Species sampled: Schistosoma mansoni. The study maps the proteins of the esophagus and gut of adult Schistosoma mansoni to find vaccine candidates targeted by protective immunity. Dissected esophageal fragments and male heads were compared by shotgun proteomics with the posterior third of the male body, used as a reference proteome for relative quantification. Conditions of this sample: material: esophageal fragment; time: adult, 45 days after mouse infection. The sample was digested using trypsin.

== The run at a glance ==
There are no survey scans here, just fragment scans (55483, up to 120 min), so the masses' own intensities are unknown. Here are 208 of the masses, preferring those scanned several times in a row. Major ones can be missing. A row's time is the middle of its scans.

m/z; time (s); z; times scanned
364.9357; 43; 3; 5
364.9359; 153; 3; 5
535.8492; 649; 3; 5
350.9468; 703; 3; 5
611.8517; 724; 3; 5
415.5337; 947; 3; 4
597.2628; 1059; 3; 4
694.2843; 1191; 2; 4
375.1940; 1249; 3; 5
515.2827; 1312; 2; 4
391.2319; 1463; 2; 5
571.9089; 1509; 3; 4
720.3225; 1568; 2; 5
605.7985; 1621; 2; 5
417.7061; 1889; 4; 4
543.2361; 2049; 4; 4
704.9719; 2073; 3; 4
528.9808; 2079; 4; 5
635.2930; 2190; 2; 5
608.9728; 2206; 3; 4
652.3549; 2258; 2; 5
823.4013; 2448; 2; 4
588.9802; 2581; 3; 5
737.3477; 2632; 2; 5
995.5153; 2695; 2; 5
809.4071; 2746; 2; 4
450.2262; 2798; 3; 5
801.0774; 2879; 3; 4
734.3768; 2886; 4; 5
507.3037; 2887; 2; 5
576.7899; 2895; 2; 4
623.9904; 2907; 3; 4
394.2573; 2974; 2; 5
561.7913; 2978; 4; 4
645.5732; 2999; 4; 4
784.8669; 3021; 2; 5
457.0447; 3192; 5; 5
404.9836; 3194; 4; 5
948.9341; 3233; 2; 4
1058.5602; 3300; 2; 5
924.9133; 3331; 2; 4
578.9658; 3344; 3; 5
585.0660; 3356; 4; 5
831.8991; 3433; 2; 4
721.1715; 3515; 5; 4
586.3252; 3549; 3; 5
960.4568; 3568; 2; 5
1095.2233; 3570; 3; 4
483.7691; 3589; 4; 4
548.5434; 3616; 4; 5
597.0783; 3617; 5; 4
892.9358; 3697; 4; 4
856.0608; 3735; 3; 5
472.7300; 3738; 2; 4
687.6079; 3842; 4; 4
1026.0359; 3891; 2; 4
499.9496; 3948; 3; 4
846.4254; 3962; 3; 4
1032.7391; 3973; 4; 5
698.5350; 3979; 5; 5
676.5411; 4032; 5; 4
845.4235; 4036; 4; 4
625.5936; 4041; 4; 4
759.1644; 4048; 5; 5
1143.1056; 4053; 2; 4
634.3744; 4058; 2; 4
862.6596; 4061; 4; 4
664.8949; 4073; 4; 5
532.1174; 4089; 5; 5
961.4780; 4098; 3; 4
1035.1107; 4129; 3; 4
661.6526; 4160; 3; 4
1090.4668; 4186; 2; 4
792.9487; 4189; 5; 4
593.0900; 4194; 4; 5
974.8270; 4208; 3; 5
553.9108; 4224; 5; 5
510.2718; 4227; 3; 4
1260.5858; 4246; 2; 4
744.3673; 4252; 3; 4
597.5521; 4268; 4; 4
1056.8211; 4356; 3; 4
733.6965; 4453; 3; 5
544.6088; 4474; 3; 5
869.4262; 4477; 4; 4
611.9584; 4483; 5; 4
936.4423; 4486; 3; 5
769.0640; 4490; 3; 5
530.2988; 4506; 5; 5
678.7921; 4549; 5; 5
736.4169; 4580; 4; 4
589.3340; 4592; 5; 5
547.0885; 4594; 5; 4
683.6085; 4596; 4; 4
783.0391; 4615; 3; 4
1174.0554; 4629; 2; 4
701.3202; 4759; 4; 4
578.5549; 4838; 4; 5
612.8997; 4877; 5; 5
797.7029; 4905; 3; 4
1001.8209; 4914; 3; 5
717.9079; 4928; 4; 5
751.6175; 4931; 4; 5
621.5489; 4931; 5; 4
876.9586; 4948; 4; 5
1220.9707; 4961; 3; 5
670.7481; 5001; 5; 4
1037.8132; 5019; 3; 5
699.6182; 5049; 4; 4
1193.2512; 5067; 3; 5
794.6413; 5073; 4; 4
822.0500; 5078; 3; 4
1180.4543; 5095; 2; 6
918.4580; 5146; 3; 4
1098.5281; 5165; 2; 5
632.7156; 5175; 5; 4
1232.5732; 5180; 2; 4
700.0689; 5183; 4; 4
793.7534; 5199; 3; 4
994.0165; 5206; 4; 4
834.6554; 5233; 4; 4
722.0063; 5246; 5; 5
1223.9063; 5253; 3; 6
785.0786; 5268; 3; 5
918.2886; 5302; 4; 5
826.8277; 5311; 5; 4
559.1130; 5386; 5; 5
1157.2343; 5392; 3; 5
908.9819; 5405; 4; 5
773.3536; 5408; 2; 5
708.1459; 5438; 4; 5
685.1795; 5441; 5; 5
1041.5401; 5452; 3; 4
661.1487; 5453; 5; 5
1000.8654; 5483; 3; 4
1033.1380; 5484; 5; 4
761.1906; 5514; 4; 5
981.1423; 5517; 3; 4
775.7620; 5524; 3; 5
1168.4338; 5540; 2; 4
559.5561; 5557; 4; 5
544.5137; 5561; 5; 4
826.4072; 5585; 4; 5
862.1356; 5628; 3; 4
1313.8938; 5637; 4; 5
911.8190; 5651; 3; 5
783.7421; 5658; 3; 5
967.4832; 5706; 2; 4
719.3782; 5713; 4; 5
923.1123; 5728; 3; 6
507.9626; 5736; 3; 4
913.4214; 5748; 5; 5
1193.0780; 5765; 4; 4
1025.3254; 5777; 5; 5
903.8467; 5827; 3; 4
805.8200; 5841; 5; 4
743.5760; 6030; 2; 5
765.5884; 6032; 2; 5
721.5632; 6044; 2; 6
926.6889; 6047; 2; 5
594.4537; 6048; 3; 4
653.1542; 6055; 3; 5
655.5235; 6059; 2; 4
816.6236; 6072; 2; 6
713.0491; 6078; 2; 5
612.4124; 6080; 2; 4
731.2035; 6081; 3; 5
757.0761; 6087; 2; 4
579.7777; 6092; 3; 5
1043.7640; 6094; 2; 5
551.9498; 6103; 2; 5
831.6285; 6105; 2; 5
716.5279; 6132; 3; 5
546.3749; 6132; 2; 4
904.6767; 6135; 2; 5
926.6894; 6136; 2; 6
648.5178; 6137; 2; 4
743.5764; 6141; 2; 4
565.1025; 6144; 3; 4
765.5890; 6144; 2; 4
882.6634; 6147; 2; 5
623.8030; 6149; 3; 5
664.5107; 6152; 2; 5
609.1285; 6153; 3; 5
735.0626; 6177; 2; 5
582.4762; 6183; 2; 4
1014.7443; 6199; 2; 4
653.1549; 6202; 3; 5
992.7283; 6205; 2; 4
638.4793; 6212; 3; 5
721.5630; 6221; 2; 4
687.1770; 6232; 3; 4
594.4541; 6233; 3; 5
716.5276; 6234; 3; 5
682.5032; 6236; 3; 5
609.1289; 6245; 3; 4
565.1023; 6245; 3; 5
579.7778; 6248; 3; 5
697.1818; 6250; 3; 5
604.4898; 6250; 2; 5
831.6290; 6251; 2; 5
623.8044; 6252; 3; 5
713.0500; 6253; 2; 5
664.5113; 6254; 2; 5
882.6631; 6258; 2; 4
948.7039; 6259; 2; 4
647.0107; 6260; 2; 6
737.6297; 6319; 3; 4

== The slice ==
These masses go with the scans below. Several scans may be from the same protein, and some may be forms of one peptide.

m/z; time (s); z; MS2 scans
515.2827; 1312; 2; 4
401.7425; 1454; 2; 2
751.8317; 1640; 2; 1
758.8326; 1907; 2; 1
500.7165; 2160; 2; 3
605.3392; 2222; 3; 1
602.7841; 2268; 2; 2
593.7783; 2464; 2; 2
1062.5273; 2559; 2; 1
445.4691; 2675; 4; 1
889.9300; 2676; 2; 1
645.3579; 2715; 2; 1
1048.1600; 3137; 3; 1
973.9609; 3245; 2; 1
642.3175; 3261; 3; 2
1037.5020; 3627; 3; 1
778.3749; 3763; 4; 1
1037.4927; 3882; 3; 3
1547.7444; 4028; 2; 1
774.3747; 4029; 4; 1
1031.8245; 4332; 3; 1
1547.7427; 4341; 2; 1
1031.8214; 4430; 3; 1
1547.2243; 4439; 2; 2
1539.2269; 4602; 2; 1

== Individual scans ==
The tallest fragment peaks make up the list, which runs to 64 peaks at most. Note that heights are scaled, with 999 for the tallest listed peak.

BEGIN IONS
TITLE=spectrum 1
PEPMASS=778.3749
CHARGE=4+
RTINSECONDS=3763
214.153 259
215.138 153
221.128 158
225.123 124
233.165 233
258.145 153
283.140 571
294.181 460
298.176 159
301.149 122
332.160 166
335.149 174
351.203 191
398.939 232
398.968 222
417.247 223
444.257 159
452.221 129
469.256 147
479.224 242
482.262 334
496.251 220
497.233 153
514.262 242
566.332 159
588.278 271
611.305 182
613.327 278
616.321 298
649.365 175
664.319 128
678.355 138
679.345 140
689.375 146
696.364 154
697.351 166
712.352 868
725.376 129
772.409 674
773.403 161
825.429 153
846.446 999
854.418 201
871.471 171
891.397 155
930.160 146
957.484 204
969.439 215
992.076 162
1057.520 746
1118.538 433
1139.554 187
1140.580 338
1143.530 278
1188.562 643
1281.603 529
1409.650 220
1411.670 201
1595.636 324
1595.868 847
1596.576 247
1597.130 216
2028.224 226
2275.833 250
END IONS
Proposed sequence: QIGNTVTPTVTFTM(+15.99)DGDKMTMLTESTFK
ID confidence: 85%
Other possibilities: none in contention
Source protein: 14 kDa fatty acid-binding protein (P29498)
Matched peaks: 294.18 is y2, 482.26 is y4, 611.31 is y5, 712.35 is y6, 825.43 is y7, 1057.52 is y9, 1188.56 is y10, 514.26 is b5, 613.33 is b6, 1143.53 is b21^2, 225.12 is b2-17, 496.25 is b5-18, 497.23 is b5-17, 696.36 is b7-18, 697.35 is b7-17, 214.15 is a2, 298.18 is int(VTP), 301.15 is int(GDK)

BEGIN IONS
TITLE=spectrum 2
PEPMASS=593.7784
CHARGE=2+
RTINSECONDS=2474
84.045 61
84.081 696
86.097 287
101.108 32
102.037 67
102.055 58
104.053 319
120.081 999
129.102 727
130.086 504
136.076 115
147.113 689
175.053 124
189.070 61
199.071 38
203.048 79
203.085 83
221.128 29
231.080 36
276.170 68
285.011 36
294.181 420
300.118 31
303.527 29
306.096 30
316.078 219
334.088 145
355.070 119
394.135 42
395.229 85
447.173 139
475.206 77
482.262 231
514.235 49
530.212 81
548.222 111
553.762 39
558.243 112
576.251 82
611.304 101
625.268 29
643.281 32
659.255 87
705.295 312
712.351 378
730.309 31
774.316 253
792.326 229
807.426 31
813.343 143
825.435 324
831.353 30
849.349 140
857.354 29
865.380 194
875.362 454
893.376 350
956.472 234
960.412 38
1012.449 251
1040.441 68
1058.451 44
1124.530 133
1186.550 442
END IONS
Against scan 1, this peptide measures about 1923.93 Da lighter. Shared peaks include that scan's y2, y4, y5, y6 and y7.
Proposed sequence: M(+15.99)T(-18.01)MLTESTFK
ID confidence: 90%
Other possibilities: none in contention
Source protein: 14 kDa fatty acid-binding protein (P29498)
Matched peaks: 147.11 is y1, 294.18 is y2, 395.23 is y3, 482.26 is y4, 611.30 is y5, 712.35 is y6, 825.44 is y7, 956.47 is y8, 231.08 is b2, 475.21 is b4, 576.25 is b5, 705.30 is b6, 792.33 is b7, 893.38 is b8, 1040.44 is b9, 129.10 is y1-18, 130.09 is y1-17, 276.17 is y2-18, 807.43 is y7-18, 558.24 is b5-18, 774.32 is b7-18, 875.36 is b8-18, 203.09 is a2, 865.38 is a8, 1012.45 is a9, 1186.55 is prec, 84.05 is imm. E-18, 84.08 is imm. K-17, 86.10 is imm. L/I, 101.11 is imm. K, 102.06 is imm. E, 104.05 is imm. M, 120.08 is imm. F

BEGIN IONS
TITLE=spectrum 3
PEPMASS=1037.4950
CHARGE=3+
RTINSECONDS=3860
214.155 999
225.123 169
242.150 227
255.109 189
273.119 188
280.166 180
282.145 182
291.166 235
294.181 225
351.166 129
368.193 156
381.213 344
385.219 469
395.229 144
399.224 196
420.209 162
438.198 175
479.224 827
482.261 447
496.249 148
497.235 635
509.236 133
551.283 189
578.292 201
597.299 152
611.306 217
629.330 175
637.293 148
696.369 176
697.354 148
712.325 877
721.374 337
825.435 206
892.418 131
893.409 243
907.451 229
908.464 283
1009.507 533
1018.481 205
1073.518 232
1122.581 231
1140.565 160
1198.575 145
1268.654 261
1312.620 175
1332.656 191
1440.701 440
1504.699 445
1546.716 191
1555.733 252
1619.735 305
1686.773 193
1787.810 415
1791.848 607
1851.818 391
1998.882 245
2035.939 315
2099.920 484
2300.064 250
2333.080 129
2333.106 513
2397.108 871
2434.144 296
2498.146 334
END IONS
The same neutral mass as scan 1, at another charge, but 2 min later. A modification may sit on another residue here, which would move the fragments between the two sites. Recurring here: scan 1's y2, y4, y5 and y7.
Proposed sequence: QIGNTVTPTVTFTMDGDKMTM(+15.99)LTESTFK
ID confidence: 95%
Other possibilities: none in contention
Source protein: 14 kDa fatty acid-binding protein (P29498)
Matched peaks: 294.18 is y2, 395.23 is y3, 482.26 is y4, 611.31 is y5, 825.44 is y7, 1073.52 is y9, 1332.66 is y11, 1504.70 is y13, 1619.74 is y14, 1851.82 is y16, 1998.88 is y17, 2099.92 is y18, 2300.06 is y20, 2397.11 is y21, 2498.15 is y22, 242.15 is b2, 1140.57 is y10-64, 1268.65 is y11-64, 1440.70 is y13-64, 1686.77 is y15-64, 1787.81 is y16-64, 2035.94 is y18-64, 2333.11 is y21-64, 2434.14 is y22-64, 225.12 is b2-17, 282.15 is b3-17, 496.25 is b5-18, 497.24 is b5-17, 696.37 is b7-18, 697.35 is b7-17, 214.16 is a2, 1555.73 is prec^2, 255.11 is int(GNT-18), 273.12 is int(GNT), 399.22 is int(TVTP)
Probably co-isolated: RIDPDDPTVILQC(+57.02)HMPPNEAQTASFNYQWSTIESGK (4+), giving 291.17 is y3, 385.22 is b3, 420.21 is y4, 597.30 is b5, 712.33 is b6, 721.37 is y7, 907.45 is y8, 1122.58 is b10, 1198.58 is y10, 1312.62 is y11, 1546.72 is y13, 1791.85 is b15

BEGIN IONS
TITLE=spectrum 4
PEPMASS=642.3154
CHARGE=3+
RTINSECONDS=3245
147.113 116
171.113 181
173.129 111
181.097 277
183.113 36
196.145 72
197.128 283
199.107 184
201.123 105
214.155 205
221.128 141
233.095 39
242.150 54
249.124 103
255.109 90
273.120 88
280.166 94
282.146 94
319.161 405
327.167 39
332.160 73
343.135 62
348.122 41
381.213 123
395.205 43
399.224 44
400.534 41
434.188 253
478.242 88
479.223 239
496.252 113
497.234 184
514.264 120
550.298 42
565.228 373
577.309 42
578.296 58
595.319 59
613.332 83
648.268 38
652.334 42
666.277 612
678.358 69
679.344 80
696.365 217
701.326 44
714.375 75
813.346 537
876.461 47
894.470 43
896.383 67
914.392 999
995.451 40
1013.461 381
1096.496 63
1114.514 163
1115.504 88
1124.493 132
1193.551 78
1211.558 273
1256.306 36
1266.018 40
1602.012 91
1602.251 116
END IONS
Relative to scan 3, this peptide measures about 1185.54 Da lighter. Recurring here: that scan's b2. Moved by the same mass: that scan's y11 to 147.11 (y1 here), y13 to 319.16 (y3 here), y14 to 434.19 (y4 here), y16 to 666.28 (y6 here), y17 to 813.35 (y7 here).
Proposed sequence: QIGNTVTPTVTFTMDGDK
ID confidence: 99%
Other possibilities: none in contention
Source protein: 14 kDa fatty acid-binding protein (P29498)
Matched peaks: 147.11 is y1, 319.16 is y3, 434.19 is y4, 565.23 is y5, 666.28 is y6, 813.35 is y7, 914.39 is y8, 1013.46 is y9, 1114.51 is y10, 1211.56 is y11, 242.15 is b2, 514.26 is b5, 613.33 is b6, 714.38 is b7, 648.27 is y6-18, 896.38 is y8-18, 995.45 is y9-18, 1096.50 is y10-18, 1193.55 is y11-18, 282.15 is b3-17, 395.21 is b4-18, 496.25 is b5-18, 497.23 is b5-17, 595.32 is b6-18, 696.37 is b7-18, 894.47 is b9-18, 214.16 is a2, 171.11 is int(IG), 173.13 is int(TV-28), 181.10 is int(TP-18), 183.11 is int(TV-18), 199.11 is int(TP), 201.12 is int(TV), 221.13 is int(TF-28), 233.10 is int(TM), 249.12 is int(TF), 255.11 is int(GNT-18), 273.12 is int(GNT), 348.12 is int(TMD), 399.22 is int(TVTP)

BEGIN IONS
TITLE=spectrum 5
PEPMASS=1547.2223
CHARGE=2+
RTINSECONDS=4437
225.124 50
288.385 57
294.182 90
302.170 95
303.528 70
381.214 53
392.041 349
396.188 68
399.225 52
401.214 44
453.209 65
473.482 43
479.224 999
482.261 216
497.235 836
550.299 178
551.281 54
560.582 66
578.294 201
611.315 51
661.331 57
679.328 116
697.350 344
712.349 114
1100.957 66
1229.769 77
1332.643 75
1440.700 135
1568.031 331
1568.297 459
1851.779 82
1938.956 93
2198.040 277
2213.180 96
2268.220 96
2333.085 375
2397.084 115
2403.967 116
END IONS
Proposed sequence: (-17.03)-QIGNTVTPTVTFTMDGDKMTM(+15.99)LTESTFK
ID confidence: 45%
Other possibilities: (-17.03)-QIGNTVTPTVTFTMDGDKM(+15.99)TMLTESTFK (confidence 35%); (-17.03)-QIGNTVTPTVTFTM(+15.99)DGDKMTMLTESTFK (confidence 5%)
The doubt is over which residue is modified.
Source protein: 14 kDa fatty acid-binding protein (P29498)
Matched peaks, assuming the first: 294.18 is y2, 482.26 is y4, 611.32 is y5, 712.35 is y6, 1332.64 is y11, 2397.08 is y21, 225.12 is b2, 396.19 is b4, 497.24 is b5, 697.35 is b7, 1440.70 is y13-64, 479.22 is b5-18, 578.29 is b6-18, 302.17 is int(TVT), 399.23 is int(TVTP)

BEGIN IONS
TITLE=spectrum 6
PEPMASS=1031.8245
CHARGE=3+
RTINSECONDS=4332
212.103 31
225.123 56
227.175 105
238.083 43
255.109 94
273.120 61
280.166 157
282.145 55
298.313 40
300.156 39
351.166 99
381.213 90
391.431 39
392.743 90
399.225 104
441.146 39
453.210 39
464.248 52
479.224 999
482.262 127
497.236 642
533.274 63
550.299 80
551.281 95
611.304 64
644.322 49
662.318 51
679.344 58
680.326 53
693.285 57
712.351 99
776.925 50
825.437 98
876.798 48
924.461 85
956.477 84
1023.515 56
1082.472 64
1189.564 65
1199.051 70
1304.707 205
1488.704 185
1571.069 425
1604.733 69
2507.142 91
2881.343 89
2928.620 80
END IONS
Compared with scan 3, the neutral mass is about 17.01 Da lighter. Shared peaks include that scan's y4, y5 and y7.
Proposed sequence: (-17.03)-QIGNTVTPTVTFTM(+15.99)DGDKMTMLTESTFK
ID confidence: 85%
Other possibilities: none in contention
Source protein: 14 kDa fatty acid-binding protein (P29498)
Matched peaks: 482.26 is y4, 611.30 is y5, 712.35 is y6, 825.44 is y7, 956.48 is y8, 1488.70 is y13, 1199.05 is y21^2, 225.12 is b2, 282.15 is b3, 497.24 is b5, 464.25 is y4-18, 479.22 is b5-18, 679.34 is b7-18, 680.33 is b7-17, 255.11 is int(GNT-18), 273.12 is int(GNT), 300.16 is int(TPT), 399.23 is int(TVTP)

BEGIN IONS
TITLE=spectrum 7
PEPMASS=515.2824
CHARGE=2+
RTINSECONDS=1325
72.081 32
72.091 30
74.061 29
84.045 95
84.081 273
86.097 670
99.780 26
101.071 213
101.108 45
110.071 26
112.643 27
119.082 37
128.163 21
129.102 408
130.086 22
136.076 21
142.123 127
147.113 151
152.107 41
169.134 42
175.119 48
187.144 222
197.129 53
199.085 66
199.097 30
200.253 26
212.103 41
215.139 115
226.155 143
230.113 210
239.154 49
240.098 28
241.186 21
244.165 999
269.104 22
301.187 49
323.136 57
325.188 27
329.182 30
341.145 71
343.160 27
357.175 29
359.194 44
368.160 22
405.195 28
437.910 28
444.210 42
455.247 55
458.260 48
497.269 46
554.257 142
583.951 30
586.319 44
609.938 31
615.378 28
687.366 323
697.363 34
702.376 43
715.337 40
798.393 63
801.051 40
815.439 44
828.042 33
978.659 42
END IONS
Proposed sequence: LTQTQVDPK
ID confidence: 99%
Other possibilities: none in contention
Source protein: 14 kDa fatty acid-binding protein (P29498)
Matched peaks: 147.11 is y1, 244.17 is y2, 359.19 is y3, 458.26 is y4, 586.32 is y5, 687.37 is y6, 215.14 is b2, 129.10 is y1-18, 130.09 is y1-17, 226.16 is y2-18, 798.39 is y7-17, 197.13 is b2-18, 325.19 is b3-18, 187.14 is a2, 212.10 is int(TQ-18), 230.11 is int(TQ), 329.18 is int(TQV), 343.16 is int(QVD), 444.21 is int(TQVD), 72.08 is imm. V, 74.06 is imm. T, 84.05 is imm. Q-17, 84.08 is imm. K-17, 86.10 is imm. L/I, 101.07 is imm. Q, 101.11 is imm. K

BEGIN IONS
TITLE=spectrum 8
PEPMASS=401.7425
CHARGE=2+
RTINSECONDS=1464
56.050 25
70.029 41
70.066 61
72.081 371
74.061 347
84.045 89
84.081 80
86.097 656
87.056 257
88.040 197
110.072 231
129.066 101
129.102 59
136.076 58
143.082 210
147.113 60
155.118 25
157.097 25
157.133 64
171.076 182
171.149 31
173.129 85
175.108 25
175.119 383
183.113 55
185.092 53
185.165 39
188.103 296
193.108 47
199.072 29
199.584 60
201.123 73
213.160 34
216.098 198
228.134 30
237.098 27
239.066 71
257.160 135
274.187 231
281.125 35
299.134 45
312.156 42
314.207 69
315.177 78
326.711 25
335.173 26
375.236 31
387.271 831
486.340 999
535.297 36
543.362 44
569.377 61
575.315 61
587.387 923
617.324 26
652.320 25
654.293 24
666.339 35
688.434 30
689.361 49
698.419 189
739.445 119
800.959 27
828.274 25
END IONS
Proposed sequence: NTTVIVR
ID confidence: 99%
Other possibilities: none in contention
Source protein: 14 kDa fatty acid-binding protein (P29498)
Matched peaks: 175.12 is y1, 274.19 is y2, 387.27 is y3, 486.34 is y4, 587.39 is y5, 688.43 is y6, 216.10 is b2, 257.16 is y2-17, 569.38 is y5-18, 199.07 is b2-17, 299.13 is b3-18, 87.06 is a1, 188.10 is a2, 173.13 is int(TV-28), 183.11 is int(TV-18), 185.17 is int(VI-28), 201.12 is int(TV), 213.16 is int(VI), 314.21 is int(TVI), 72.08 is imm. V, 74.06 is imm. T, 86.10 is imm. L/I

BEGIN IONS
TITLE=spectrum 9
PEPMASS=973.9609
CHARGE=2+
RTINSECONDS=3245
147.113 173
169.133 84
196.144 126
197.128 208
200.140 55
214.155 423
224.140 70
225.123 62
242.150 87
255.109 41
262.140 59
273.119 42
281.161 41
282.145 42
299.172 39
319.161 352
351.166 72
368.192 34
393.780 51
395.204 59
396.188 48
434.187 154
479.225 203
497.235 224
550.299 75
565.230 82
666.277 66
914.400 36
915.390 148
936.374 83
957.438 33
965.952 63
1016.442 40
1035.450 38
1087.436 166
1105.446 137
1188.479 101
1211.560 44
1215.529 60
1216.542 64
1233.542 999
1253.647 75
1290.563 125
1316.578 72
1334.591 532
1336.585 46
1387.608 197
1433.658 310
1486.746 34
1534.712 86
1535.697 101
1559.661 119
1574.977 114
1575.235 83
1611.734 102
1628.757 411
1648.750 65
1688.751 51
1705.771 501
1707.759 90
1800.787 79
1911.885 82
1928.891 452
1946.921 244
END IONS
Proposed sequence: no reliable match

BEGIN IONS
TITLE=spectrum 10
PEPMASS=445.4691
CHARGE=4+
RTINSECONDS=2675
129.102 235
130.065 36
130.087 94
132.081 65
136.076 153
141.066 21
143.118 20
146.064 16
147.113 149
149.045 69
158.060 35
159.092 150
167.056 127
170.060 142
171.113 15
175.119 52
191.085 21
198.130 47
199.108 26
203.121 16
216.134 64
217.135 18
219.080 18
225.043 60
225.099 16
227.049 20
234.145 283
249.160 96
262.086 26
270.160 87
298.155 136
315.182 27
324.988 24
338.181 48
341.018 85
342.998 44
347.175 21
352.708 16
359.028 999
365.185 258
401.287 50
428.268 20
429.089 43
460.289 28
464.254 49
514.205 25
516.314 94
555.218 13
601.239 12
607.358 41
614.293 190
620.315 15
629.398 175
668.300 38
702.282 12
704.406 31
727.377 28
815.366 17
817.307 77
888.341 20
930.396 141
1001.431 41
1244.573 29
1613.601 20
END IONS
Proposed sequence: WKLSESHNFDAVMSK
ID confidence: 99%
Other possibilities: none in contention
Source protein: 14 kDa fatty acid-binding protein (P29498)
Matched peaks: 147.11 is y1, 234.15 is y2, 365.19 is y3, 464.25 is y4, 315.18 is b2, 428.27 is b3, 1244.57 is b10, 129.10 is y1-18, 130.09 is y1-17, 216.13 is y2-18, 347.18 is y3-18, 298.16 is b2-17, 514.21 is int(HNFD), 159.09 is imm. W

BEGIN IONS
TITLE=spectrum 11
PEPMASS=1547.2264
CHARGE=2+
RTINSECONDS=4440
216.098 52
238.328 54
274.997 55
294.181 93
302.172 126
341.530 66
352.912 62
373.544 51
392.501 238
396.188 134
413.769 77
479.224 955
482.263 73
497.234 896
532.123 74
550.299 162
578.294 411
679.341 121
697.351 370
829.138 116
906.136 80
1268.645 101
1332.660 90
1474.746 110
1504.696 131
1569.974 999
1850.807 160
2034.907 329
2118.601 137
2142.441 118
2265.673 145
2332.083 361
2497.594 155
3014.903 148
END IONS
Relative to scan 3, this peptide measures about 17.02 Da lighter. Recurring here: that scan's y2, y4, y11 and y13.
Proposed sequence: (-17.03)-QIGNTVTPTVTFTMDGDKMTM(+15.99)LTESTFK
ID confidence: 60%
Other possibilities: (-17.03)-QIGNTVTPTVTFTMDGDKM(+15.99)TMLTESTFK (confidence 30%)
The doubt is over which residue is modified.
Source protein: 14 kDa fatty acid-binding protein (P29498)
Matched peaks, assuming the first: 294.18 is y2, 482.26 is y4, 1332.66 is y11, 1504.70 is y13, 396.19 is b4, 497.23 is b5, 697.35 is b7, 1474.75 is b14, 479.22 is b5-18, 578.29 is b6-18, 679.34 is b7-18, 216.10 is int(NT), 302.17 is int(TVT)

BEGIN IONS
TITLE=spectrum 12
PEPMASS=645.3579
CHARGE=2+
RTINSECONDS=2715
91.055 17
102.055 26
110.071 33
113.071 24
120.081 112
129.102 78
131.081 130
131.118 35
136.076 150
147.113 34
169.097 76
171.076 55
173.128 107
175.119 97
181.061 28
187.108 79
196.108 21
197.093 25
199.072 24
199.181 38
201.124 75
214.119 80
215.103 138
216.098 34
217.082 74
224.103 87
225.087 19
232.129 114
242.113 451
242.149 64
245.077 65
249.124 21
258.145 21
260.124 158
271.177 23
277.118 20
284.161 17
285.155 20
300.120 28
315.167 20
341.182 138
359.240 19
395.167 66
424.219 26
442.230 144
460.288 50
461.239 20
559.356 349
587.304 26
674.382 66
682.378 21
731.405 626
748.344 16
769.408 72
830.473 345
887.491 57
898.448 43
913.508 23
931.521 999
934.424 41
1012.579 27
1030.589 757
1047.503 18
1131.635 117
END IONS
Proposed sequence: (+57.02)-TTVTVGDVTAIR
ID confidence: 85%
Other possibilities: none in contention
Source protein: 14 kDa fatty acid-binding protein (P29498)
Matched peaks: 175.12 is y1, 359.24 is y3, 460.29 is y4, 559.36 is y5, 674.38 is y6, 731.41 is y7, 830.47 is y8, 931.52 is y9, 1030.59 is y10, 1131.64 is y11, 260.12 is b2, 271.18 is y2-17, 913.51 is y9-18, 1012.58 is y10-18, 242.11 is b2-18, 341.18 is b3-18, 442.23 is b4-18, 131.08 is a1, 232.13 is a2, 173.13 is int(TV-28), 187.11 is int(DV-28), 201.12 is int(TV), 215.10 is int(DV), 258.15 is int(TVG)

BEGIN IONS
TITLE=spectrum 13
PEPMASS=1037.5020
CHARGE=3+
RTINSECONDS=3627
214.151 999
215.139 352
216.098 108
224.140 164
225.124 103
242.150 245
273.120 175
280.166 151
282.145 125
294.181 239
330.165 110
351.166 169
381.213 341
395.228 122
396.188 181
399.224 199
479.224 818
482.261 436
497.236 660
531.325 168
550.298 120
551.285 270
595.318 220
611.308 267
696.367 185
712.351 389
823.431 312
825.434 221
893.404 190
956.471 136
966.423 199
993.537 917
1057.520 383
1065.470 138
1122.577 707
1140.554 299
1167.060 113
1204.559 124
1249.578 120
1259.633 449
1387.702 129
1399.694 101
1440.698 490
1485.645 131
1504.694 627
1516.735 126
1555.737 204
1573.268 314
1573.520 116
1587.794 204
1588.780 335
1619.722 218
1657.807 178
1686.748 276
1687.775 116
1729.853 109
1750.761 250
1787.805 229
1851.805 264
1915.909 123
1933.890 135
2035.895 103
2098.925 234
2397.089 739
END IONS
Same neutral mass as scan 1, in a different charge state, but 2 min earlier. A modification may sit on another residue here, which would move the fragments between the two sites. The peaks in common include that scan's y2, y4, y5, y6, y7 and y9.
Proposed sequence: QIGNTVTPTVTFTMDGDKM(+15.99)TMLTESTFK
ID confidence: 90%
Other possibilities: none in contention
Source protein: 14 kDa fatty acid-binding protein (P29498)
Matched peaks: 294.18 is y2, 395.23 is y3, 482.26 is y4, 611.31 is y5, 712.35 is y6, 825.43 is y7, 956.47 is y8, 1057.52 is y9, 1204.56 is y10, 1504.69 is y13, 1619.72 is y14, 1750.76 is y15, 1851.81 is y16, 2397.09 is y21, 1249.58 is y22^2, 242.15 is b2, 1140.55 is y10-64, 1440.70 is y13-64, 1787.81 is y16-64, 224.14 is b2-18, 225.12 is b2-17, 282.15 is b3-17, 396.19 is b4-17, 497.24 is b5-17, 595.32 is b6-18, 696.37 is b7-18, 993.54 is b10-18, 1588.78 is b15-18, 1555.74 is prec^2, 216.10 is int(NT), 273.12 is int(GNT), 399.22 is int(TVTP)
Probably co-isolated: TLDSDSTLPEGTSQDKTNLNIWAAAEQHEGIYEGTVVR (4+), giving 215.14 is b2, 330.17 is b3, 531.33 is y5, 823.43 is y7, 1122.58 is y10, 1259.63 is y11, 1387.70 is y12, 1516.74 is y13, 1729.85 is y16

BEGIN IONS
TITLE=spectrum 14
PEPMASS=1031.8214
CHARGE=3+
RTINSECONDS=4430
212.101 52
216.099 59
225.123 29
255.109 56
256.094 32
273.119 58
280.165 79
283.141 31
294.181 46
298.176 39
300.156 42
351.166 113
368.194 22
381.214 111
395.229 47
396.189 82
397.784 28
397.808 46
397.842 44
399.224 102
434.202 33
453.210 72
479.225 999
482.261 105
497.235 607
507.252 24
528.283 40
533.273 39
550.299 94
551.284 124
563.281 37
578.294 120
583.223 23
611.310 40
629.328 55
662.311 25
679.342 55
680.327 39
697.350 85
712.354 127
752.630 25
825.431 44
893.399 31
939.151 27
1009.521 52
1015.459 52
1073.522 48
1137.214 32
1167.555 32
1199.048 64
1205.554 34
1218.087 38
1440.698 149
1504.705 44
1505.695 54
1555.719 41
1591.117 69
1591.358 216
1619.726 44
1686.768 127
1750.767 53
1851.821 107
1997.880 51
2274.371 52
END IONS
The same precursor as scan 6, but 2 min later. A modification may sit on another residue here, which would move the fragments between the two sites. Shared peaks include scan 6's b2, b5, y4, y5, y6, y7 and y21^2.
Proposed sequence: (-17.03)-QIGNTVTPTVTFTMDGDKMTM(+15.99)LTESTFK
ID confidence: 90%
Other possibilities: (-17.03)-QIGNTVTPTVTFTMDGDKM(+15.99)TMLTESTFK (confidence 5%)
The doubt is over which residue is modified.
Source protein: 14 kDa fatty acid-binding protein (P29498)
Matched peaks, assuming the first: 294.18 is y2, 395.23 is y3, 482.26 is y4, 611.31 is y5, 712.35 is y6, 825.43 is y7, 1073.52 is y9, 1504.71 is y13, 1619.73 is y14, 1750.77 is y15, 1851.82 is y16, 1199.05 is y21^2, 225.12 is b2, 396.19 is b4, 497.24 is b5, 697.35 is b7, 1009.52 is y9-64, 1440.70 is y13-64, 1686.77 is y15-64, 479.23 is b5-18, 578.29 is b6-18, 679.34 is b7-18, 680.33 is b7-17, 368.19 is a4, 216.10 is int(NT), 255.11 is int(GNT-18), 273.12 is int(GNT), 280.17 is int(VTP-18), 298.18 is int(VTP), 300.16 is int(TPT), 399.22 is int(TVTP)

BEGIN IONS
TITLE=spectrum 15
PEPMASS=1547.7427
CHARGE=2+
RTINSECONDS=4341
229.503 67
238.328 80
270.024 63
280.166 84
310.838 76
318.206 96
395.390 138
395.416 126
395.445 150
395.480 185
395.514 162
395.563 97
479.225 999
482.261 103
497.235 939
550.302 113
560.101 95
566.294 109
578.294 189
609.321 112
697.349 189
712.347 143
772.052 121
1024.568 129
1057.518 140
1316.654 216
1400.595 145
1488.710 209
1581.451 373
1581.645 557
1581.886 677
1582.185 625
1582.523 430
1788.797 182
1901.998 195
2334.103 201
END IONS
Compared with scan 3, this peptide measures about 15.99 Da lighter. Shared peaks include that scan's y4. Shifted by that mass: scan 3's y9 to 1057.52, y11 to 1316.65, y13 to 1488.71.
Proposed sequence: QIGNTVTPTVTFTMDGDKMTMLTESTFK
ID confidence: 60%
Other possibilities: none in contention
Source protein: 14 kDa fatty acid-binding protein (P29498), if the peptide is right
Matched peaks: 482.26 is y4, 712.35 is y6, 1057.52 is y9, 1316.65 is y11, 1488.71 is y13, 497.24 is b5-17, 697.35 is b7-17

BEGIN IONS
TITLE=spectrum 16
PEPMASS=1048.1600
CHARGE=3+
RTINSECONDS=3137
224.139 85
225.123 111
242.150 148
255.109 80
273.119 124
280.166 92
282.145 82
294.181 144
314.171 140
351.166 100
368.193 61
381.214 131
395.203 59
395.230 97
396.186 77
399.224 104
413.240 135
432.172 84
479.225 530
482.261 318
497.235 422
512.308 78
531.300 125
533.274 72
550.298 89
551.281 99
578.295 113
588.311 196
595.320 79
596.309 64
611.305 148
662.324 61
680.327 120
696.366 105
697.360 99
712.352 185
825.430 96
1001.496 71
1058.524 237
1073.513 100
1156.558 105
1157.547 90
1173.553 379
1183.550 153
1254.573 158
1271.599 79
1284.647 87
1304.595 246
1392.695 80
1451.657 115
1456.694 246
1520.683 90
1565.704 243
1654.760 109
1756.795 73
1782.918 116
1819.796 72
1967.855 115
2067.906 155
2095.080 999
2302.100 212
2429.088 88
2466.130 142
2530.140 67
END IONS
Proposed sequence: no confident match

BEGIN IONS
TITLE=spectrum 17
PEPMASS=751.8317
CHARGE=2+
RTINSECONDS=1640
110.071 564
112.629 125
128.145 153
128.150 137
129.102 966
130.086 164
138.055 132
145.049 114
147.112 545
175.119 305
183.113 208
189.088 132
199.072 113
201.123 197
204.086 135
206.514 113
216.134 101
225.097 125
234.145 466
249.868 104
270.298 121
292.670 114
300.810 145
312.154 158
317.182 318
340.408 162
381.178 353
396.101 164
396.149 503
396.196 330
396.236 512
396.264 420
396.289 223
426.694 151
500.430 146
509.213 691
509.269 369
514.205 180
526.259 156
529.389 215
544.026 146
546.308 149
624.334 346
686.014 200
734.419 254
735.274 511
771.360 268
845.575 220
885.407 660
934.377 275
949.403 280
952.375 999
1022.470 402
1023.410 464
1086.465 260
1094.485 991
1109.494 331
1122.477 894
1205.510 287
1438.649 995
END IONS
Proposed sequence: LSESHNFDAVM(+15.99)SK plus a sodium ion in place of a proton (+21.982 Da), site not determined
ID confidence: 90%
Other possibilities: none in contention
Source protein: 14 kDa fatty acid-binding protein (P29498)
Matched peaks: 147.11 is y1, 234.15 is y2, 381.18 is y3, 949.40 is y8, 1086.47 is y9, 201.12 is b2, 952.38 is b8, 1023.41 is b9, 1122.48 is b10, 129.10 is y1-18, 130.09 is y1-17, 216.13 is y2-18, 317.18 is y3-64, 771.36 is y7-64, 885.41 is y8-64, 1022.47 is y9-64, 1109.49 is y10-64, 183.11 is b2-18, 312.15 is b3-18, 1205.51 is b11-64, 1094.49 is a10, 110.07 is imm. H

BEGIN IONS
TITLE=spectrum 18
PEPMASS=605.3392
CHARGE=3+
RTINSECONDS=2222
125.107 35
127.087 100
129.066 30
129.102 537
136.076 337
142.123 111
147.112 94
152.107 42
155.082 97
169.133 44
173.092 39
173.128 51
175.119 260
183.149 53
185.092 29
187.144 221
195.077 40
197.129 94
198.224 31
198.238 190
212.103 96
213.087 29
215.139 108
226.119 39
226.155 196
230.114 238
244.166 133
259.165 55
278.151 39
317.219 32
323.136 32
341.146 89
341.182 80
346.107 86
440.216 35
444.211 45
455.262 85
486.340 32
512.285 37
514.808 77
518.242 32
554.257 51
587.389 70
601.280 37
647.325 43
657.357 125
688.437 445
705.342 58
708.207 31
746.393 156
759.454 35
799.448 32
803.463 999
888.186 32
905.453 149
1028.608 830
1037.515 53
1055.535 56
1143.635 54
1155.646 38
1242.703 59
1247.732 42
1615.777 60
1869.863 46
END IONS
Compared with scan 7, this peptide measures about 784.45 Da heavier. Recurring here: that scan's b2. Moved by the same mass: that scan's y2 to 1028.61 (y9 here), y3 to 1143.64 (y10 here), y4 to 1242.70 (y11 here).
Proposed sequence: LTQTQVDPKN(+0.98)TTVIVR
ID confidence: 99%
Other possibilities: none in contention
Source protein: 14 kDa fatty acid-binding protein (P29498)
Matched peaks: 175.12 is y1, 486.34 is y4, 587.39 is y5, 688.44 is y6, 803.46 is y7, 1028.61 is y9, 514.81 is y9^2, 1143.64 is y10, 1242.70 is y11, 215.14 is b2, 197.13 is b2-18, 187.14 is a2, 185.09 is int(DP-28), 212.10 is int(TQ-18), 213.09 is int(DP), 226.16 is int(PK), 230.11 is int(TQ), 341.18 is int(DPK), 440.22 is int(QVDP), 444.21 is int(TQVD)

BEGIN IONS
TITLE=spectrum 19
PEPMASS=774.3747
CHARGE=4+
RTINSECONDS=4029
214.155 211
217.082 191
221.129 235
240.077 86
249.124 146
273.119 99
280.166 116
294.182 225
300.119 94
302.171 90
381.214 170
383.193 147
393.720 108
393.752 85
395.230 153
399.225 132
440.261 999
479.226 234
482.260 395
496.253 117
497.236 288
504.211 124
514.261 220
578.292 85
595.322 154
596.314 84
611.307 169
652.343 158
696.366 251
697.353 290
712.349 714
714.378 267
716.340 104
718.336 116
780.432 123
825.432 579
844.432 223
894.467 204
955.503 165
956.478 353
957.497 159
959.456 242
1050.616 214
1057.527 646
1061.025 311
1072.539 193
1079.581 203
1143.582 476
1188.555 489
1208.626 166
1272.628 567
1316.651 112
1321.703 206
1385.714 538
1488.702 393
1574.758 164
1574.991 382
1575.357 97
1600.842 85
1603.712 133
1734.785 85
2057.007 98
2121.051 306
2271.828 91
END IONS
Relative to scan 3, the neutral mass is about 15.99 Da lighter. Recurring here: scan 3's y2, y3, y4, y5 and y7. Shifted by that mass: scan 3's y9 to 1057.53, y11 to 1316.65, y13 to 1488.70, y14 to 1603.71.
Proposed sequence: QIGNTVTPTVTFTMDGDKMTMLTESTFK
ID confidence: 99%
Other possibilities: none in contention
Source protein: 14 kDa fatty acid-binding protein (P29498)
Matched peaks: 294.18 is y2, 395.23 is y3, 482.26 is y4, 611.31 is y5, 712.35 is y6, 825.43 is y7, 956.48 is y8, 1057.53 is y9, 1188.56 is y10, 1316.65 is y11, 716.34 is y12^2, 1488.70 is y13, 1603.71 is y14, 1734.79 is y15, 514.26 is b5, 714.38 is b7, 496.25 is b5-18, 497.24 is b5-17, 595.32 is b6-18, 596.31 is b6-17, 696.37 is b7-18, 697.35 is b7-17, 894.47 is b9-18, 214.16 is a2, 217.08 is int(ES), 221.13 is int(TF-28), 249.12 is int(TF), 273.12 is int(GNT), 399.23 is int(TVTP)
Probably co-isolated: TVTDTGFTLLEALDKM(+15.99)EPPAR (3+), giving 302.17 is b3, 440.26 is y4, 844.43 is y7, 959.46 is y8, 1072.54 is y9, 1143.58 is y10, 1272.63 is y11, 1385.71 is y12, 2121.05 is y19

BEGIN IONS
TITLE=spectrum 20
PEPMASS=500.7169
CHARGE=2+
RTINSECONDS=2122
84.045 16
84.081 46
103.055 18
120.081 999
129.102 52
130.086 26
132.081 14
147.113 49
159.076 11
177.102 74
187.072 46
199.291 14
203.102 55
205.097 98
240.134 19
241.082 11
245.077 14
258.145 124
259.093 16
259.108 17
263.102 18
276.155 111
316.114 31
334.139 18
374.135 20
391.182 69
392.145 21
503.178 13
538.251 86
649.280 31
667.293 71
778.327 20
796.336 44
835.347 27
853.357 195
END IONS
Proposed sequence: FGEEFDEK
ID confidence: 99%
Other possibilities: none in contention
Source protein: 14 kDa fatty acid-binding protein (P29498)
Matched peaks: 147.11 is y1, 276.16 is y2, 391.18 is y3, 538.25 is y4, 667.29 is y5, 796.34 is y6, 853.36 is y7, 205.10 is b2, 334.14 is b3, 129.10 is y1-18, 130.09 is y1-17, 258.15 is y2-18, 649.28 is y5-18, 778.33 is y6-18, 835.35 is y7-18, 177.10 is a2, 159.08 is int(GE-28), 187.07 is int(GE), 241.08 is int(EE-18), 245.08 is int(DE), 259.09 is int(EE), 263.10 is int(FD), 316.11 is int(GEE), 374.14 is int(EFD-18), 392.15 is int(EFD), 84.05 is imm. E-18, 84.08 is imm. K-17, 120.08 is imm. F

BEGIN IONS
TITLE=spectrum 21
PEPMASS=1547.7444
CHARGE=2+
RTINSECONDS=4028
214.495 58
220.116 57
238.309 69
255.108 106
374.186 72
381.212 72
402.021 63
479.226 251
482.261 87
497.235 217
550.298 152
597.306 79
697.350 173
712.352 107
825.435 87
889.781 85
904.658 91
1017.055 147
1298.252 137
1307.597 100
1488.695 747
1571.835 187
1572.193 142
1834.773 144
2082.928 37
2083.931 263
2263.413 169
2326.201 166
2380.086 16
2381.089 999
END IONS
The same neutral mass as scan 19, in a different charge state and at about the same time. Recurring here: that scan's y4, y6, y7 and y13.
Proposed sequence: QIGNTVTPTVTFTMDGDKMTMLTESTFK
ID confidence: 60%
Other possibilities: none in contention
Source protein: 14 kDa fatty acid-binding protein (P29498), if the peptide is right
Matched peaks: 482.26 is y4, 712.35 is y6, 825.44 is y7, 1488.70 is y13, 2083.93 is y18, 2381.09 is y21, 497.24 is b5-17, 697.35 is b7-17

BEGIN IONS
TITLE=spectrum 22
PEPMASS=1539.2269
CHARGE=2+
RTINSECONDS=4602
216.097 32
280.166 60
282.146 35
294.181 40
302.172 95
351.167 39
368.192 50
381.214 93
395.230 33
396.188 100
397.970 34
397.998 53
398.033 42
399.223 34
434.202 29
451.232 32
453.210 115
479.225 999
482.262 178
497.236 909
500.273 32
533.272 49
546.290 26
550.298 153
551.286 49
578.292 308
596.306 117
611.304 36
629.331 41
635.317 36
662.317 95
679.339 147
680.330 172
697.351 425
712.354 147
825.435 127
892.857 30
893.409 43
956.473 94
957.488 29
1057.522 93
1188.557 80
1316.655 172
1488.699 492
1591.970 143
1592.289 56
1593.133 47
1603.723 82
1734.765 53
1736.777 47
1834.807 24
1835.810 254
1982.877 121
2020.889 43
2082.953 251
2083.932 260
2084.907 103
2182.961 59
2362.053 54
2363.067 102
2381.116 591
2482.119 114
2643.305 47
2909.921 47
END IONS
Relative to scan 14, this peptide measures about 16.00 Da lighter. Shared peaks include scan 14's b5, b7, y2, y3, y4, y5, y6 and y7. Shifted by that mass: that scan's y9 to 1057.52, y13 to 1488.70, y14 to 1603.72, y15 to 1734.77, y16 to 1835.81.
Proposed sequence: (-17.03)-QIGNTVTPTVTFTMDGDKMTMLTESTFK
ID confidence: 99%
Other possibilities: none in contention
Source protein: 14 kDa fatty acid-binding protein (P29498)
Matched peaks: 294.18 is y2, 395.23 is y3, 482.26 is y4, 611.30 is y5, 712.35 is y6, 825.44 is y7, 956.47 is y8, 1057.52 is y9, 1188.56 is y10, 1316.66 is y11, 1488.70 is y13, 1603.72 is y14, 1734.77 is y15, 1835.81 is y16, 1982.88 is y17, 2083.93 is y18, 2381.12 is y21, 2482.12 is y22, 282.15 is b3, 396.19 is b4, 497.24 is b5, 596.31 is b6, 697.35 is b7, 2363.07 is y21-18, 479.23 is b5-18, 578.29 is b6-18, 679.34 is b7-18, 680.33 is b7-17, 368.19 is a4, 216.10 is int(NT), 302.17 is int(TVT), 399.22 is int(TVTP), 546.29 is int(PTVTF)

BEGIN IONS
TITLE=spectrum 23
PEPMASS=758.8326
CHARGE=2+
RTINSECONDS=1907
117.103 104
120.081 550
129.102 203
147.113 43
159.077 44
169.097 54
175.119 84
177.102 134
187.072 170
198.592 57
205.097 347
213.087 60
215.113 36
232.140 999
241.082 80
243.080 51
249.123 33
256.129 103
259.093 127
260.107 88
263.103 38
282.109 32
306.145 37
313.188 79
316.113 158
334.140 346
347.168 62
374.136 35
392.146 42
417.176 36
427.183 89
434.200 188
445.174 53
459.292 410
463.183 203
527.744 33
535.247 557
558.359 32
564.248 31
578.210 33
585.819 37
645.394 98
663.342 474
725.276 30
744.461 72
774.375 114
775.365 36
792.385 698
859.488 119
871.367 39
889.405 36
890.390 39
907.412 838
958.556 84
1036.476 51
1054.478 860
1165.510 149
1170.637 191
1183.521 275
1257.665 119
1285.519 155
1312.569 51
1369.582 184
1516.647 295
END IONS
Against scan 20, this peptide measures about 516.23 Da heavier. Shared peaks include scan 20's b2 and b3. Moved by the same mass: scan 20's y1 to 663.34 (y6 here), y2 to 792.39 (y7 here), y3 to 907.41 (y8 here), y4 to 1054.48 (y9 here), y5 to 1183.52 (y10 here).
Proposed sequence: FGEEFDEKTSDGR
ID confidence: 99%
Other possibilities: none in contention
Source protein: 14 kDa fatty acid-binding protein (P29498)
Matched peaks: 175.12 is y1, 232.14 is y2, 347.17 is y3, 434.20 is y4, 535.25 is y5, 663.34 is y6, 792.39 is y7, 907.41 is y8, 1054.48 is y9, 527.74 is y9^2, 1183.52 is y10, 1312.57 is y11, 1369.58 is y12, 205.10 is b2, 334.14 is b3, 463.18 is b4, 725.28 is b6, 1285.52 is b11, 215.11 is y2-17, 417.18 is y4-17, 774.38 is y7-18, 775.37 is y7-17, 889.41 is y8-18, 890.39 is y8-17, 1036.48 is y9-18, 1165.51 is y10-18, 445.17 is b4-18, 177.10 is a2, 306.15 is a3, 1516.65 is prec, 159.08 is int(GE-28), 187.07 is int(GE), 241.08 is int(EE-18), 259.09 is int(EE), 263.10 is int(FD), 316.11 is int(GEE), 374.14 is int(EFD-18), 392.15 is int(EFD), 120.08 is imm. F
Probably co-isolated: VC(+57.02)SPDVDVSVPSKK (2+), giving 147.11 is y1, 260.11 is b2, 459.29 is y4, 558.36 is y5, 645.39 is y6, 744.46 is y7, 859.49 is y8, 958.56 is y9, 1170.64 is y11, 1257.67 is y12

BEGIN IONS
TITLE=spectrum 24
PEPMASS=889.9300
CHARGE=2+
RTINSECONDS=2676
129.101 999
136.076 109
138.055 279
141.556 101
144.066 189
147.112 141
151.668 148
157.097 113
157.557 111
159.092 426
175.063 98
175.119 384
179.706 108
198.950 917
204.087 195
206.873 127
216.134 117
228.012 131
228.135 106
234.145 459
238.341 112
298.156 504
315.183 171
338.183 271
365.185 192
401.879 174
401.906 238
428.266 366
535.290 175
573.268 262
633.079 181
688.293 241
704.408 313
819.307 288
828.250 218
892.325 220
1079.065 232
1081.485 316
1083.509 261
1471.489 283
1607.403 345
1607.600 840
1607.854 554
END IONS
Same neutral mass as scan 10, in a different charge state and at about the same time. Shared peaks include that scan's b2, b3, y1, y2 and y3.
Proposed sequence: WKLSESHNFDAVMSK
ID confidence: 90%
Other possibilities: none in contention
Source protein: 14 kDa fatty acid-binding protein (P29498)
Matched peaks: 147.11 is y1, 234.15 is y2, 365.19 is y3, 535.29 is y5, 315.18 is b2, 428.27 is b3, 129.10 is y1-18, 216.13 is y2-18, 298.16 is b2-17, 159.09 is imm. W

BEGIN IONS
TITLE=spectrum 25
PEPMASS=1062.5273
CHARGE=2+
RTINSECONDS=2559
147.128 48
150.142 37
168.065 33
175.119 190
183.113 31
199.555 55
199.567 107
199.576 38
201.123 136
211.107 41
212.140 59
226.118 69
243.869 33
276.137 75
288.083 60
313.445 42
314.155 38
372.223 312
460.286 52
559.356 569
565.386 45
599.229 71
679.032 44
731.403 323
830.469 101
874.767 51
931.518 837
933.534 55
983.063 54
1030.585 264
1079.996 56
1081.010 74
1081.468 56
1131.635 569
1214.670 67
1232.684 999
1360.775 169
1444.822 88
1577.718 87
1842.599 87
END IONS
Compared with scan 12, this peptide measures about 834.34 Da heavier. Recurring here: that scan's y1, y4, y5, y7, y8, y9, y10 and y11.
Proposed sequence: EVDGDTM(+15.99)KTTVTVGDVTAIR
ID confidence: 99%
Other possibilities: none in contention
Source protein: 14 kDa fatty acid-binding protein (P29498)
Matched peaks: 175.12 is y1, 460.29 is y4, 559.36 is y5, 731.40 is y7, 830.47 is y8, 931.52 is y9, 1030.59 is y10, 1131.64 is y11, 1232.68 is y12, 1360.78 is y13, 1214.67 is y12-18, 211.11 is b2-18, 599.23 is b6-18, 201.12 is a2, 276.14 is int(M(+15.99)K), 288.08 is int(DGD)

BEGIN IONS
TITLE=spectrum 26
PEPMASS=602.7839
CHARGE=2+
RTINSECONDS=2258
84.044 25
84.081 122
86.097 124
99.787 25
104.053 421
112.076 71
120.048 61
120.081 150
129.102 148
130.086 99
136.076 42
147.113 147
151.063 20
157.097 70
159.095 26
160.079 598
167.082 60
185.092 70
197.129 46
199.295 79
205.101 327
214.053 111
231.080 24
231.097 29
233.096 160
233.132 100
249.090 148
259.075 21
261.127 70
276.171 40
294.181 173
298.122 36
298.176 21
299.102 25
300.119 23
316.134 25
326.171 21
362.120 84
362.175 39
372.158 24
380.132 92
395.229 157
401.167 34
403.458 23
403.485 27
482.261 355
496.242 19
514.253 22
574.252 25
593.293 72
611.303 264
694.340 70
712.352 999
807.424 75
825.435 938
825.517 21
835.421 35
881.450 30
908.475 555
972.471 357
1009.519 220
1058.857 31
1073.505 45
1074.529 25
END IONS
Against scan 2, the neutral mass is about 18.01 Da heavier. The peaks in common include scan 2's y1, y2, y3, y4, y5, y6 and y7.
Proposed sequence: MTM(+15.99)LTESTFK
ID confidence: 98%
Other possibilities: none in contention
Source protein: 14 kDa fatty acid-binding protein (P29498)
Matched peaks: 147.11 is y1, 294.18 is y2, 395.23 is y3, 482.26 is y4, 611.30 is y5, 712.35 is y6, 825.44 is y7, 972.47 is y8, 233.10 is b2, 380.13 is b3, 129.10 is y1-18, 130.09 is y1-17, 276.17 is y2-18, 593.29 is y5-18, 694.34 is y6-18, 807.42 is y7-18, 908.48 is y8-64, 1009.52 is y9-64, 316.13 is b3-64, 362.12 is b3-18, 205.10 is a2, 231.08 is int(TM(+15.99)-18), 231.10 is int(TE), 233.13 is int(M(+15.99)L-28), 249.09 is int(TM(+15.99)), 261.13 is int(M(+15.99)L), 362.18 is int(TM(+15.99)L), 84.04 is imm. E-18, 84.08 is imm. K-17, 86.10 is imm. L/I, 104.05 is imm. M, 120.08 is imm. F

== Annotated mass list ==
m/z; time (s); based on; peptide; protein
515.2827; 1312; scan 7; LTQTQVDPK; 14 kDa fatty acid-binding protein (P29498)
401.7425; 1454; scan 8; NTTVIVR; 14 kDa fatty acid-binding protein (P29498)
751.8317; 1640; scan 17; LSESHNFDAVM(+15.99)SK with a sodium ion in place of a proton (+21.982 Da) (unlocalised); 14 kDa fatty acid-binding protein (P29498)
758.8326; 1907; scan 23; FGEEFDEKTSDGR; 14 kDa fatty acid-binding protein (P29498)
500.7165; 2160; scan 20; FGEEFDEK; 14 kDa fatty acid-binding protein (P29498)
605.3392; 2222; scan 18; LTQTQVDPKN(+0.98)TTVIVR; 14 kDa fatty acid-binding protein (P29498)
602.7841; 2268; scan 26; MTM(+15.99)LTESTFK; 14 kDa fatty acid-binding protein (P29498)
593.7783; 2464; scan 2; M(+15.99)T(-18.01)MLTESTFK; 14 kDa fatty acid-binding protein (P29498)
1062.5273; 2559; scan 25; EVDGDTM(+15.99)KTTVTVGDVTAIR; 14 kDa fatty acid-binding protein (P29498)
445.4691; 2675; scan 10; WKLSESHNFDAVMSK; 14 kDa fatty acid-binding protein (P29498)
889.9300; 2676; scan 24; WKLSESHNFDAVMSK; 14 kDa fatty acid-binding protein (P29498)
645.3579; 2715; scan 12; (+57.02)-TTVTVGDVTAIR; 14 kDa fatty acid-binding protein (P29498)
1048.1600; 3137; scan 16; not assigned; -
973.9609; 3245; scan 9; not assigned; -
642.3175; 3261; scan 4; QIGNTVTPTVTFTMDGDK; 14 kDa fatty acid-binding protein (P29498)
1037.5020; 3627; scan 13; QIGNTVTPTVTFTMDGDKM(+15.99)TMLTESTFK; 14 kDa fatty acid-binding protein (P29498)
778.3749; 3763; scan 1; QIGNTVTPTVTFTM(+15.99)DGDKMTMLTESTFK; 14 kDa fatty acid-binding protein (P29498)
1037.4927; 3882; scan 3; QIGNTVTPTVTFTMDGDKMTM(+15.99)LTESTFK; 14 kDa fatty acid-binding protein (P29498)
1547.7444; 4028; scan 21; QIGNTVTPTVTFTMDGDKMTMLTESTFK (uncertain); 14 kDa fatty acid-binding protein (P29498), if the peptide is right
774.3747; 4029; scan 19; QIGNTVTPTVTFTMDGDKMTMLTESTFK; 14 kDa fatty acid-binding protein (P29498)
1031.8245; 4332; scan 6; (-17.03)-QIGNTVTPTVTFTM(+15.99)DGDKMTMLTESTFK; 14 kDa fatty acid-binding protein (P29498)
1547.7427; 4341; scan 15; QIGNTVTPTVTFTMDGDKMTMLTESTFK (uncertain); 14 kDa fatty acid-binding protein (P29498), if the peptide is right
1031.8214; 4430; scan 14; (-17.03)-QIGNTVTPTVTFTMDGDKMTM(+15.99)LTESTFK (site uncertain); 14 kDa fatty acid-binding protein (P29498)
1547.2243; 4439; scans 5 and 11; (-17.03)-QIGNTVTPTVTFTMDGDKMTM(+15.99)LTESTFK (site uncertain); 14 kDa fatty acid-binding protein (P29498)
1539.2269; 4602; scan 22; (-17.03)-QIGNTVTPTVTFTMDGDKMTMLTESTFK; 14 kDa fatty acid-binding protein (P29498)

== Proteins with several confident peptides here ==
- Scans 1, 2, 3, 4, 5, 6, 7, 8, 10, 11, 12, 13, 14, 17, 18, 19, 20, 22, 23, 24, 25 and 26: 12 peptides of 14 kDa fatty acid-binding protein (P29498). These scans cover residues 8-22, 31-58, 66-78 and 92-127 of its 133 residues. Scans 15 and 21 may belong here too.